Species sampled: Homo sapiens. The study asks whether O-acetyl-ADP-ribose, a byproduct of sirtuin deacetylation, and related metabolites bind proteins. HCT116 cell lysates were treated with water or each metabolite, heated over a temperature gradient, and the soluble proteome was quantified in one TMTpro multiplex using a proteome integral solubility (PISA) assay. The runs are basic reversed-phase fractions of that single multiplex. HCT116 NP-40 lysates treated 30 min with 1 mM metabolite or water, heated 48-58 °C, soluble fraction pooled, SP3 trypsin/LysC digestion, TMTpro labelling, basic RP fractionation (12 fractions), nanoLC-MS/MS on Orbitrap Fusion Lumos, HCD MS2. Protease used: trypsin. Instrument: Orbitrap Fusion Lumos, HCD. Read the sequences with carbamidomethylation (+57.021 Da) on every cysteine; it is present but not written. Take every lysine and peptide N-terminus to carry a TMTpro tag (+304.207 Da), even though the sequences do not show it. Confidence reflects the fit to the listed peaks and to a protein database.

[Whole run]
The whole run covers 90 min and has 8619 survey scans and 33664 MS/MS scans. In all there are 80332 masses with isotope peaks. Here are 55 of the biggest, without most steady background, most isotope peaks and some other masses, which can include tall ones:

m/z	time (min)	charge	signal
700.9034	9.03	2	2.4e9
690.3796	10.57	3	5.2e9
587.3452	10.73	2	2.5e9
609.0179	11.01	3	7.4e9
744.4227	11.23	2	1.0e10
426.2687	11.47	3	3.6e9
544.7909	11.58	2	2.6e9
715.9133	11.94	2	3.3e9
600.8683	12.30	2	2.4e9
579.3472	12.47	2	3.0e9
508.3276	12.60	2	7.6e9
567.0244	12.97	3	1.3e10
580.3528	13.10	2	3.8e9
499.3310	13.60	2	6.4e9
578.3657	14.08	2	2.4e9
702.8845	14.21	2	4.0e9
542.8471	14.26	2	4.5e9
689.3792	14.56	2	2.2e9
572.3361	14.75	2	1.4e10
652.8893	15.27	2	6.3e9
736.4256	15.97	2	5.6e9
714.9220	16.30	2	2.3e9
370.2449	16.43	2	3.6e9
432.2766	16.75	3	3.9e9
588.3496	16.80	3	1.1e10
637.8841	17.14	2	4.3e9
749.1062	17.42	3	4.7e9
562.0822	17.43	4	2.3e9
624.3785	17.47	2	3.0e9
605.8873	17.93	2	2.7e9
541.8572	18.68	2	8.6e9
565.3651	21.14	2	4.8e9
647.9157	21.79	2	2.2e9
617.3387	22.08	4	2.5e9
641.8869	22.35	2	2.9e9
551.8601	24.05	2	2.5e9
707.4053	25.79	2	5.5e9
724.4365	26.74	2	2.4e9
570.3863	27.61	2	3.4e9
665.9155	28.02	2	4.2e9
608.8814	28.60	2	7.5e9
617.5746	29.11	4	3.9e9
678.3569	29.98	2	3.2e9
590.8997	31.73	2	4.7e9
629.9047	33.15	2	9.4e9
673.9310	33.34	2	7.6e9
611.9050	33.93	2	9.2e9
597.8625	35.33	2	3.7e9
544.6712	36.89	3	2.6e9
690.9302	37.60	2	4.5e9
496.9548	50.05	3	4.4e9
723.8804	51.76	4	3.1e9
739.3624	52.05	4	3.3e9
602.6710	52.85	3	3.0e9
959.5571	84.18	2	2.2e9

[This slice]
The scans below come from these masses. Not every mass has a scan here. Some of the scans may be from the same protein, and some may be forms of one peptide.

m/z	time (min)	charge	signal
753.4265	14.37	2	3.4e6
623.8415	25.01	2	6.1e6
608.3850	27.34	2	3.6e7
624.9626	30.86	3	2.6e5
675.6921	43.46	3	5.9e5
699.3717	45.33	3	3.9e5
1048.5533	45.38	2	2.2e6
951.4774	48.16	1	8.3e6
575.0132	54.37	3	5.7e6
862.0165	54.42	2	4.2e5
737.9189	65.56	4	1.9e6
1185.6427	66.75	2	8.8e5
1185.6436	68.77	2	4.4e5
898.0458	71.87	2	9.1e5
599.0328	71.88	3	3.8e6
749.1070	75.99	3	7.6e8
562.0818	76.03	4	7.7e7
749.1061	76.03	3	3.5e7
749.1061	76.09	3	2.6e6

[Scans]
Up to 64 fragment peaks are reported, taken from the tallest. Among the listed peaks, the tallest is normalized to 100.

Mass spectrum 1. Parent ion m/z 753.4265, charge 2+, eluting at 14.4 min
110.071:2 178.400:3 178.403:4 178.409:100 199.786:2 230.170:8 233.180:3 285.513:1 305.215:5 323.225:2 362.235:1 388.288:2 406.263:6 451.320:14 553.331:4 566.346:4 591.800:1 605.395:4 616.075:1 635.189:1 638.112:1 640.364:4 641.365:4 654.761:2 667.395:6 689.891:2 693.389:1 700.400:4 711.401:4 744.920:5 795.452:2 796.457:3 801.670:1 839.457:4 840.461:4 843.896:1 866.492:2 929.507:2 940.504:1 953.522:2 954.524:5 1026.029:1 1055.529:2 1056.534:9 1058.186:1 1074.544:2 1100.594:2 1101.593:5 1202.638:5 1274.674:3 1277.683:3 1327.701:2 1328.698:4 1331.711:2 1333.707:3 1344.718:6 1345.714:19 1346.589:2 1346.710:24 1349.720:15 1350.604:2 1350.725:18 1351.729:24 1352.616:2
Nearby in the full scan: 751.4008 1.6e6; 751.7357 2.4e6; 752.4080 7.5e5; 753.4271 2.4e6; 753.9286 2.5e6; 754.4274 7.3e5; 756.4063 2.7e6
Identified fragments: 451.320 -> y1 +K | 566.346 -> y2 +D | 667.395 -> y3 +T | 795.452 -> y4 +Q | 866.492 -> y5 +A | 953.522 -> y6 +S | 1100.594 -> y7 +F | 406.263 -> b1 +T | 553.331 -> b2 +F | 640.364 -> b3 +S | 711.401 -> b4 +A | 839.457 -> b5 +Q | 940.504 -> b6 +T | 1055.529 -> b7 +D | 693.389 -> b4-H2O | 744.920 -> p-NH3++ | 305.215 -> intact tag | 840.461 -> b5 13C
Proposed sequence: TFSAQTDK
Match confidence: 0.99
Alternatives: none found

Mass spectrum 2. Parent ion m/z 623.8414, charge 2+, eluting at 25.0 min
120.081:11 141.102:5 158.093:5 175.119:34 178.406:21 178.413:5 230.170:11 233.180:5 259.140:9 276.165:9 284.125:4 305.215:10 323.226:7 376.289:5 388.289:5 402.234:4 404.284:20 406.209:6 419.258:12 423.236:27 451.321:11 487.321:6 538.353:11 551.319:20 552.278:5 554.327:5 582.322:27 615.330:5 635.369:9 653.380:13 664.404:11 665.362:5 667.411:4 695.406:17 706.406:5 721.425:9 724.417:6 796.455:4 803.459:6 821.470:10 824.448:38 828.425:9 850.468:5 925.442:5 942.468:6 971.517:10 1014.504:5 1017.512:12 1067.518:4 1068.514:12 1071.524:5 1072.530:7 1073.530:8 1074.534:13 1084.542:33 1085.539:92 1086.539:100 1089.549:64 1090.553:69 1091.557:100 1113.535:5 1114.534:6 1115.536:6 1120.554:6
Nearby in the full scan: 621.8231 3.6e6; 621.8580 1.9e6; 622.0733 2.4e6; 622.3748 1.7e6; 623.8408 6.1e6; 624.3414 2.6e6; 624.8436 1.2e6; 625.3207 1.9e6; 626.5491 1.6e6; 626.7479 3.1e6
Identified fragments: 175.119 -> y1 +R | 276.165 -> y2 +T | 423.236 -> y3 +F | 552.278 -> y4 +E | 665.362 -> y5 +I | 828.425 -> y6 +Y | 419.258 -> b1 +N | 582.322 -> b2 +Y | 695.406 -> b3 +I | 824.448 -> b4 +E | 971.517 -> b5 +F | 158.093 -> y1-NH3 | 259.140 -> y2-NH3 | 406.209 -> y3-NH3 | 554.327 -> a2 | 667.411 -> a3 | 796.455 -> a4 | 615.330 -> p-NH3++ | 120.081 -> immonium F | 305.215 -> intact tag
Proposed sequence: NYIEFTR
Match confidence: 0.99
Alternatives: none found

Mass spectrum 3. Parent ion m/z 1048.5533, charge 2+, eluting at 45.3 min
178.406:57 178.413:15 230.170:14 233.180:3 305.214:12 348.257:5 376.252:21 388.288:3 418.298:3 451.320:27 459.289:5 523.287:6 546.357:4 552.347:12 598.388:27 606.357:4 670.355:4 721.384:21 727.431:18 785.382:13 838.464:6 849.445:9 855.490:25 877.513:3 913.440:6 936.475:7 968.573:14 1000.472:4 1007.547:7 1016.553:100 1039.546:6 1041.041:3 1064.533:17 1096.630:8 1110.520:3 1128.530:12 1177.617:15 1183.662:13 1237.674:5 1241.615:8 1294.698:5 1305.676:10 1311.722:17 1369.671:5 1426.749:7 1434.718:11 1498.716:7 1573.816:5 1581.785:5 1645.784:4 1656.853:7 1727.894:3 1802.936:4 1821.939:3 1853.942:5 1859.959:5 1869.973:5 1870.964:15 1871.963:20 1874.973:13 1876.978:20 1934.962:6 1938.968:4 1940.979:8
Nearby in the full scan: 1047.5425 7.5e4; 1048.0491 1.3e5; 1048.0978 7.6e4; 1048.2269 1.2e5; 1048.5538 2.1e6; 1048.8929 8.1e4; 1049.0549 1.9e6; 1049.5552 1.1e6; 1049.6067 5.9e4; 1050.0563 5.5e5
Identified fragments: 451.320 -> y1 +K | 598.388 -> y2 +F | 727.431 -> y3 +E | 855.490 -> y4 +Q | 968.573 -> y5 +I | 1096.630 -> y6 +Q | 1183.662 -> y7 +S | 1311.722 -> y8 +Q | 1426.749 -> y9 +D | 1573.816 -> y10 +F | 376.252 -> b1 +A | 523.287 -> b2 +M[Oxidation] | 670.355 -> b3 +F | 785.382 -> b4 +D | 913.440 -> b5 +Q | 1000.472 -> b6 +S | 1128.530 -> b7 +Q | 1241.615 -> b8 +I | 1369.671 -> b9 +Q | 1498.716 -> b10 +E | 1645.784 -> b11 +F | 838.464 -> y4-NH3 | 1294.698 -> y8-NH3 | 1656.853 -> y11-CH4SO | 459.289 -> b2-CH4SO | 606.357 -> b3-CH4SO | 721.384 -> b4-CH4SO | 849.445 -> b5-CH4SO | 936.475 -> b6-CH4SO | 1064.533 -> b7-CH4SO | 1110.520 -> b7-H2O | 1177.617 -> b8-CH4SO | 1305.676 -> b9-CH4SO | 1434.718 -> b10-CH4SO | 1581.785 -> b11-CH4SO | 348.257 -> a1 | 1016.553 -> p-CH4SO++ | 1039.546 -> p-H2O++ | 305.214 -> intact tag
Proposed sequence: AM[Oxidation]FDQSQIQEFK
Match confidence: 0.99
Alternatives: none found

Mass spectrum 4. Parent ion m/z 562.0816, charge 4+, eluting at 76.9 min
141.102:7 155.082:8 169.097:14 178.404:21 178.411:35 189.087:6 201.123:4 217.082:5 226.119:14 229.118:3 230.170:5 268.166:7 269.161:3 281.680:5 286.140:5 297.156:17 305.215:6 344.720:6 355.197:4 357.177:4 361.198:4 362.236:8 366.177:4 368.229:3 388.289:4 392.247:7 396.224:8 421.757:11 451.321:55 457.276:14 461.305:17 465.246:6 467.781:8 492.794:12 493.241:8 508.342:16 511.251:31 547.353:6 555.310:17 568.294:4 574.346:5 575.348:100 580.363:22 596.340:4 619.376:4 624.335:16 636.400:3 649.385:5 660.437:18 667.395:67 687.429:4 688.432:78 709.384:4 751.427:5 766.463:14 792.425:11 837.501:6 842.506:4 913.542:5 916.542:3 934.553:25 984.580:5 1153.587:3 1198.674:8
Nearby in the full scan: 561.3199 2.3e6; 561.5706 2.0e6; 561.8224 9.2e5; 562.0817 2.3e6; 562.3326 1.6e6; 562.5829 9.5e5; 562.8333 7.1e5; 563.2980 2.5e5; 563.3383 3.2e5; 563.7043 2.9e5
Identified fragments: 451.321 -> y1 +K | 580.363 -> y2 +E | 667.395 -> y3 +S | 766.463 -> y4 +V | 837.501 -> y5 +A | 934.553 -> y6 +P | 467.781 -> y6++ | 362.236 -> b1 +G | 461.305 -> b2 +V | 575.348 -> b3 +N | 688.432 -> b4 +L | 842.506 -> b6 +PG | 913.542 -> b7 +A | 984.580 -> b8 +A | 1198.674 -> b10 +VD | 281.680 -> y2-H2O++ | 649.385 -> y3-H2O | 916.542 -> y6-H2O | 547.353 -> a3 | 660.437 -> a4 | 141.102 -> PA-CO internal | 155.082 -> PG internal | 169.097 -> PA internal | 189.087 -> SE-CO internal | 201.123 -> DL-CO internal | 217.082 -> SE internal | 226.119 -> PGA internal | 229.118 -> DL internal | 268.166 -> LPG internal | 286.140 -> AVD internal | 297.156 -> PGAA internal | 355.197 -> PAVS internal | 357.177 -> AAVD internal | 396.224 -> PGAAV internal | 511.251 -> PGAAVD internal | 305.215 -> intact tag
Proposed sequence: GVNLPGAAVDLPAVSEK
Match confidence: 0.99
Alternatives: none found

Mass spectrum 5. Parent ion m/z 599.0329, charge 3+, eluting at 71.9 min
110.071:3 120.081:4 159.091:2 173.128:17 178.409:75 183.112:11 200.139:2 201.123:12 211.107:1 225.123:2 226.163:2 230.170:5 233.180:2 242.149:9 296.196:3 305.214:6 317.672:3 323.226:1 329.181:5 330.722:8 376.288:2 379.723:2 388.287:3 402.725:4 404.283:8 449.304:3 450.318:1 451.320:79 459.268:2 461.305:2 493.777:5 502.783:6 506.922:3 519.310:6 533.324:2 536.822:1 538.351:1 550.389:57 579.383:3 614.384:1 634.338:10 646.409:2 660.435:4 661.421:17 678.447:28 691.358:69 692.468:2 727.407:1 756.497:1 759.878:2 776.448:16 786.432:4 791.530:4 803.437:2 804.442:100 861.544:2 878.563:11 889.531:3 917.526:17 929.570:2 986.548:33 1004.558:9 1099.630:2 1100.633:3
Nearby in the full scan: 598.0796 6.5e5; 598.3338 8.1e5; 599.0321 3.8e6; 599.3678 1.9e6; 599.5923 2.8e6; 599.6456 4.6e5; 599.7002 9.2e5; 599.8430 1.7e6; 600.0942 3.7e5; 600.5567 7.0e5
Identified fragments: 451.320 -> y1 +K | 226.163 -> y1++ | 550.389 -> y2 +V | 678.447 -> y3 +Q | 791.530 -> y4 +L | 878.563 -> y5 +S | 404.283 -> b1 +V | 519.310 -> b2 +D | 634.338 -> b3 +D | 691.358 -> b4 +G | 804.442 -> b5 +L | 917.526 -> b6 +I | 1004.558 -> b7 +S | 660.435 -> y3-H2O | 661.421 -> y3-NH3 | 861.544 -> y5-NH3 | 786.432 -> b5-H2O | 986.548 -> b7-H2O | 1099.630 -> b8-H2O | 376.288 -> a1 | 776.448 -> a5 | 889.531 -> a6 | 173.128 -> IS-CO internal | 183.112 -> IS-H2O internal | 201.123 -> IS internal | 242.149 -> LQ internal | 329.181 -> SLQ internal | 305.214 -> intact tag | 1100.633 -> b8-H2O 13C
Proposed sequence: VDDGLISLQVK
Match confidence: 0.99
Alternatives: none found

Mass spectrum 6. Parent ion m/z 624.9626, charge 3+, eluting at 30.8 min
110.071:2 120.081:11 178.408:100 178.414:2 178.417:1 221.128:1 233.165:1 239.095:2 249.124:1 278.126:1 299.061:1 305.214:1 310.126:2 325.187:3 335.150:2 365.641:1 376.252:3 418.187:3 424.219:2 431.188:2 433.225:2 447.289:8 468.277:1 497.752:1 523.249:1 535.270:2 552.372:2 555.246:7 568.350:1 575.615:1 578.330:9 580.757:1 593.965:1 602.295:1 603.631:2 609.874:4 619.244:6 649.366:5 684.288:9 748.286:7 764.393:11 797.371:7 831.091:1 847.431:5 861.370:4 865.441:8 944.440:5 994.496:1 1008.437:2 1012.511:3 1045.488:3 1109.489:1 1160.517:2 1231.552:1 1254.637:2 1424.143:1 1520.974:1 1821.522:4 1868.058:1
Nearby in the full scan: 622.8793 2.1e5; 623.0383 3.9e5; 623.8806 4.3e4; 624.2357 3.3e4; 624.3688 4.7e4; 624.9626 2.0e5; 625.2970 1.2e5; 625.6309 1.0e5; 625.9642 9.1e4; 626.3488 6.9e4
Identified fragments: 335.150 -> y2 +CR | 619.244 -> y4 +HM[Oxidation] | 310.126 -> y4++ | 748.286 -> y5 +E | 861.370 -> y6 +L | 431.188 -> y6++ | 1008.437 -> y7 +F | 1109.489 -> y8 +T | 555.246 -> y8++ | 376.252 -> b1 +A | 447.289 -> b2 +A | 578.330 -> b3 +M | 649.366 -> b4 +A | 764.393 -> b5 +D | 865.441 -> b6 +T | 1012.511 -> b7 +F | 1254.637 -> b9 +LE | 418.187 -> y3-CH4SO | 278.126 -> y4-CH4SO++ | 684.288 -> y5-CH4SO | 365.641 -> y5-H2O++ | 797.371 -> y6-CH4SO | 944.440 -> y7-CH4SO | 1045.488 -> y8-CH4SO | 523.249 -> y8-CH4SO++ | 1160.517 -> y9-CH4SO | 1231.552 -> y10-CH4SO | 847.431 -> b6-H2O | 994.496 -> b7-H2O | 603.631 -> p-CH4SO+++ | 110.071 -> immonium H | 120.081 -> immonium F | 305.214 -> intact tag
Proposed sequence: AAMADTFLEHM[Oxidation]CR
Match confidence: 0.99
Alternatives: none found

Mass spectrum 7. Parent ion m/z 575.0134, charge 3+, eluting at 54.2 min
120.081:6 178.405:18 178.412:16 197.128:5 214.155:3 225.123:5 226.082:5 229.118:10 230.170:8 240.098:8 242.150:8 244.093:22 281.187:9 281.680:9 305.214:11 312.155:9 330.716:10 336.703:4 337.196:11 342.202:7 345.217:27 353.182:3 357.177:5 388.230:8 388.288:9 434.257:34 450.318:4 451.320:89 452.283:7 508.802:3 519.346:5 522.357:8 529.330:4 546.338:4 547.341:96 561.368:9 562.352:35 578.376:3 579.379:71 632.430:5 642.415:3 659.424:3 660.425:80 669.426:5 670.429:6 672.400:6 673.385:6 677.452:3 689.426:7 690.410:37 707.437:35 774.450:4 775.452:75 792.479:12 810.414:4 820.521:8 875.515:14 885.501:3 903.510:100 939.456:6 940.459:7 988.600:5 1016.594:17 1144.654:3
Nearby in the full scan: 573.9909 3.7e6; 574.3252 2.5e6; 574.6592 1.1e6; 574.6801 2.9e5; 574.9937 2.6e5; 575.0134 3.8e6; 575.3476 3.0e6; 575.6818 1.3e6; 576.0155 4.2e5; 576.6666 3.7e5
Identified fragments: 451.320 -> y1 +K | 579.379 -> y2 +Q | 707.437 -> y3 +Q | 820.521 -> y4 +L | 434.257 -> b1 +E | 547.341 -> b2 +L | 660.425 -> b3 +L | 775.452 -> b4 +D | 903.510 -> b5 +Q | 1016.594 -> b6 +L | 1144.654 -> b7 +Q | 561.368 -> y2-H2O | 562.352 -> y2-NH3 | 281.680 -> y2-NH3++ | 689.426 -> y3-H2O | 690.410 -> y3-NH3 | 529.330 -> b2-H2O | 642.415 -> b3-H2O | 885.501 -> b5-H2O | 519.346 -> a2 | 632.430 -> a3 | 875.515 -> a5 | 988.600 -> a6 | 214.155 -> QL-CO internal | 229.118 -> LD internal | 242.150 -> QL internal | 244.093 -> DQ internal | 342.202 -> LLD internal | 357.177 -> LDQ internal | 305.214 -> intact tag
Proposed sequence: ELLDQLQQK
Match confidence: 0.99
Alternatives: none found

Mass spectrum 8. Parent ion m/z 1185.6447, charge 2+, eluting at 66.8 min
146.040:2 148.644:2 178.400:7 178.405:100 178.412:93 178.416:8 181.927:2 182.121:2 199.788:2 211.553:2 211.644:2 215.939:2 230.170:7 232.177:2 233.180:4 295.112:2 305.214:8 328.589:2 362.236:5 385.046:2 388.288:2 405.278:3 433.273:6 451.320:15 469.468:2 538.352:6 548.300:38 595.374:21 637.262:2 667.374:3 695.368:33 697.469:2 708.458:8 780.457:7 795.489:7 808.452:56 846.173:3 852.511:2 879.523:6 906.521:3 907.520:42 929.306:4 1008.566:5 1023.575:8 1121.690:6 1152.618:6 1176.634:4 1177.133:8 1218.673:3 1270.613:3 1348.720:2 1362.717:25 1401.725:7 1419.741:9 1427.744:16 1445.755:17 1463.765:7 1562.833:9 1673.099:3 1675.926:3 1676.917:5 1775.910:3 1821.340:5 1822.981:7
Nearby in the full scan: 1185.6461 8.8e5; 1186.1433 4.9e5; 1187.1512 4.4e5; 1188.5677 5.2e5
Identified fragments: 451.320 -> y1 +K | 538.352 -> y2 +S | 595.374 -> y3 +G | 708.458 -> y4 +L | 795.489 -> y5 +S | 852.511 -> y6 +G | 1023.575 -> y8 +NG | 1152.618 -> y9 +E | 1362.717 -> y11 +E[Dehydrated]V | 1463.765 -> y12 +T | 1562.833 -> y13 +V | 1675.926 -> y14 +L | 1822.981 -> y15 +F | 362.236 -> b1 +G | 433.273 -> b2 +A | 548.300 -> b3 +D | 695.368 -> b4 +F | 808.452 -> b5 +L | 907.520 -> b6 +V | 1008.566 -> b7 +T | 1218.673 -> b9 +E[Dehydrated]V | 1775.910 -> b15 | 1445.755 -> y12-H2O | 405.278 -> a2 | 667.374 -> a4 | 780.457 -> a5 | 879.523 -> a6 | 1176.634 -> p-H2O++ | 1177.133 -> p-NH3++ | 305.214 -> intact tag | 1676.917 -> y14 13C
Proposed sequence: GADFLVTE[Dehydrated]VENGGSLGSK
Match confidence: 0.85
Alternatives: none found

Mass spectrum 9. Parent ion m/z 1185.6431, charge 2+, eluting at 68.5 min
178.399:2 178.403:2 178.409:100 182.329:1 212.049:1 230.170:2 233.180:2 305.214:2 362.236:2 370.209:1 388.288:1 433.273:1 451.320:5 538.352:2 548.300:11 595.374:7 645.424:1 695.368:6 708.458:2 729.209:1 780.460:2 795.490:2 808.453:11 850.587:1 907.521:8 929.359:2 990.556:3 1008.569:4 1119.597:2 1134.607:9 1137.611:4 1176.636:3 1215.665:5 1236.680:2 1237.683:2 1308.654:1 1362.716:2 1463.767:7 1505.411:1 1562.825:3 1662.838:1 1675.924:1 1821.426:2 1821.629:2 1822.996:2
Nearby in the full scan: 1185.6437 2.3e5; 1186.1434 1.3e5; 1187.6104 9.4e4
Same precursor as scan 8, but 2 min later. A modification may sit on another residue here, which would move the fragments between the two sites. Shared peaks include scan 8's y3, y4, y5, y11, y12, y13, y14 and y15.
Identified fragments: 451.320 -> y1 +K | 538.352 -> y2 +S | 595.374 -> y3 +G | 708.458 -> y4 +L | 795.490 -> y5 +S | 1134.607 -> y9 | 1362.716 -> y11 +EV | 1463.767 -> y12 +T | 1562.825 -> y13 +V | 1675.924 -> y14 +L | 1822.996 -> y15 +F | 362.236 -> b1 +G | 433.273 -> b2 +A | 548.300 -> b3 +D | 695.368 -> b4 +F | 808.453 -> b5 +L | 907.521 -> b6 +V | 1008.569 -> b7 +T | 1137.611 -> b8 +E | 1236.680 -> b9 +V | 1662.838 -> b14 | 1215.665 -> y10-H2O | 990.556 -> b7-H2O | 1119.597 -> b8-H2O | 780.460 -> a5 | 1176.636 -> p-H2O++ | 305.214 -> intact tag | 1237.683 -> b9 13C
Proposed sequence: GADFLVTEVE[Dehydrated]NGGSLGSK
Match confidence: 0.80
Alternatives: none found

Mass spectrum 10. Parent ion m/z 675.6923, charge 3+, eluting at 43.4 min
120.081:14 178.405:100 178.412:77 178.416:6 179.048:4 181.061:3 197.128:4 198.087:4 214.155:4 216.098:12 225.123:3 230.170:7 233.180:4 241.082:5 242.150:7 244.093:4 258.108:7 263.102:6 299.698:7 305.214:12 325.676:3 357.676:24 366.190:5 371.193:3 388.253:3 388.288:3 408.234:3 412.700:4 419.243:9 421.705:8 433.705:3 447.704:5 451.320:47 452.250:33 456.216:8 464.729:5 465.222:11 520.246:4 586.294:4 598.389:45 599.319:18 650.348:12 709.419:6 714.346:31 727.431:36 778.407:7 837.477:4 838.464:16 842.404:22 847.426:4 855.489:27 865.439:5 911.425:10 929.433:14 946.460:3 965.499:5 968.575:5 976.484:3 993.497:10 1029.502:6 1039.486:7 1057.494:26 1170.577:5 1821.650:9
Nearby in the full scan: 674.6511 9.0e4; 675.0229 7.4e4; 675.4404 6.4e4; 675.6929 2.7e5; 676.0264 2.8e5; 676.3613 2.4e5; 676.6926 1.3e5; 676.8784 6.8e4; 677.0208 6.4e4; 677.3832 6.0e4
Compared with scan 3, the neutral mass is about 71.04 Da lighter. The peaks in common include scan 3's y1, y2, y3, y4 and y5. Moved by the same mass: scan 3's b2 to 452.250 (b1 here), b3 to 599.319 (b2 here), b4 to 714.346 (b3 here), b5 to 842.404 (b4 here), b6 to 929.433 (b5 here).
Identified fragments: 451.320 -> y1 +K | 598.389 -> y2 +F | 299.698 -> y2++ | 727.431 -> y3 +E | 855.489 -> y4 +Q | 968.575 -> y5 +I | 452.250 -> b1 +M[Oxidation] | 599.319 -> b2 +F | 714.346 -> b3 +D | 842.404 -> b4 +Q | 929.433 -> b5 +S | 1057.494 -> b6 +Q | 1170.577 -> b7 +I | 709.419 -> y3-H2O | 837.477 -> y4-H2O | 838.464 -> y4-NH3 | 419.243 -> y4-H2O++ | 778.407 -> y10-H2O++ | 650.348 -> b3-CH4SO | 865.439 -> b5-CH4SO | 911.425 -> b5-H2O | 993.497 -> b6-CH4SO | 1039.486 -> b6-H2O | 1029.502 -> a6 | 198.087 -> QS-H2O internal | 214.155 -> QI-CO internal | 216.098 -> QS internal | 242.150 -> QI internal | 244.093 -> DQ internal | 258.108 -> QE internal | 263.102 -> FD internal | 371.193 -> IQE internal | 120.081 -> immonium F | 305.214 -> intact tag
Proposed sequence: M[Oxidation]FDQSQIQEFK
Match confidence: 0.99
Alternatives: none found

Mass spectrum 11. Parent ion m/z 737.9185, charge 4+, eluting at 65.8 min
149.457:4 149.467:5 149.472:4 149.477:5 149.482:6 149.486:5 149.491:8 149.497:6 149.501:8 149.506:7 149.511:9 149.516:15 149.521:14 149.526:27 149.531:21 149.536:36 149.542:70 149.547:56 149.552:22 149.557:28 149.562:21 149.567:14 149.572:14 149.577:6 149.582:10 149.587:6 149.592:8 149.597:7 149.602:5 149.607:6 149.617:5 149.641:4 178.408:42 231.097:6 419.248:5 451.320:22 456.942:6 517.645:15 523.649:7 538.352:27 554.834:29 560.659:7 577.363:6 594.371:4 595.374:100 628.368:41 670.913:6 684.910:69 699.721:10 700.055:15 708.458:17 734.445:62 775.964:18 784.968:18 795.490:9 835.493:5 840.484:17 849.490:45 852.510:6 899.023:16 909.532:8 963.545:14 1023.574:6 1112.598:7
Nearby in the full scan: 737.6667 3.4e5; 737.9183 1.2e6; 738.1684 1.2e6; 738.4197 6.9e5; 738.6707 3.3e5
Compared with scan 8, the neutral mass is about 578.37 Da heavier. Shared peaks include scan 8's y1, y2, y3, y4, y5, y6 and y8.
Identified fragments: 451.320 -> y1 +K | 538.352 -> y2 +S | 595.374 -> y3 +G | 708.458 -> y4 +L | 795.490 -> y5 +S | 852.510 -> y6 +G | 909.532 -> y7 +G | 1023.574 -> y8 +N | 554.834 -> b5++ | 628.368 -> b6++ +F | 684.910 -> b7++ +L | 734.445 -> b8++ +V | 784.968 -> b9++ +T | 849.490 -> b10++ +E | 899.023 -> b11++ +V | 963.545 -> b12++ +E | 577.363 -> y3-H2O | 775.964 -> b9-H2O++ | 840.484 -> b10-H2O++ | 1112.598 -> b16-NH3++ | 231.097 -> TE internal
Proposed sequence: QKGADFLVTEVENGGSLGSK
Match confidence: 0.99
Alternatives: none found

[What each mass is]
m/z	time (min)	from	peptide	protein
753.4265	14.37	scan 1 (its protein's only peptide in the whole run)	TFSAQTDK	ZBTB1 (rests on one peptide)
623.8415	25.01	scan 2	NYIEFTR	MYL12A (or a close relative)
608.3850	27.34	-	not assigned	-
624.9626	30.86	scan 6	AAMADTFLEHM[Oxidation]CR	PKM
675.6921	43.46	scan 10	M[Oxidation]FDQSQIQEFK	MYL12A (or a close relative)
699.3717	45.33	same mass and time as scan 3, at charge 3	AM[Oxidation]FDQSQIQEFK	MYL12A (or a close relative)
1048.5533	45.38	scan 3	AM[Oxidation]FDQSQIQEFK	MYL12A (or a close relative)
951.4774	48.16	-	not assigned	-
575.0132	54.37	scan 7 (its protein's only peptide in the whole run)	ELLDQLQQK	TFB2M (rests on one peptide)
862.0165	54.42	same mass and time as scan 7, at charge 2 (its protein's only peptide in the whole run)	ELLDQLQQK	TFB2M (rests on one peptide)
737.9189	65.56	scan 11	QKGADFLVTEVENGGSLGSK	PKM
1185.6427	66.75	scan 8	GADFLVTE[Dehydrated]VENGGSLGSK	PKM
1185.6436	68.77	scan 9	GADFLVTEVE[Dehydrated]NGGSLGSK (uncertain)	PKM, if the peptide is right
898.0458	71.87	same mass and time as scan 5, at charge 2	VDDGLISLQVK	PKM
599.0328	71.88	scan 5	VDDGLISLQVK	PKM
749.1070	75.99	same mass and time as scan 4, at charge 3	GVNLPGAAVDLPAVSEK	PKM
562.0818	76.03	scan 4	GVNLPGAAVDLPAVSEK	PKM
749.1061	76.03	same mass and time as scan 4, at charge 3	GVNLPGAAVDLPAVSEK	PKM
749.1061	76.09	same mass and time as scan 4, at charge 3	GVNLPGAAVDLPAVSEK	PKM

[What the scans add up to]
- Scans 2, 3 and 10: 3 peptides of Myosin regulatory light chain 12A (MYL12A, P19105). These scans cover residues 23-34 and 154-160 of its 171 residues. Each could also come from a close relative.
- Scans 4, 5, 6, 8 and 11: 5 peptides of Pyruvate kinase PKM (PKM, P14618). These scans cover residues 20-32, 176-206 and 208-224 of its 531 residues. Scan 9 may belong here too.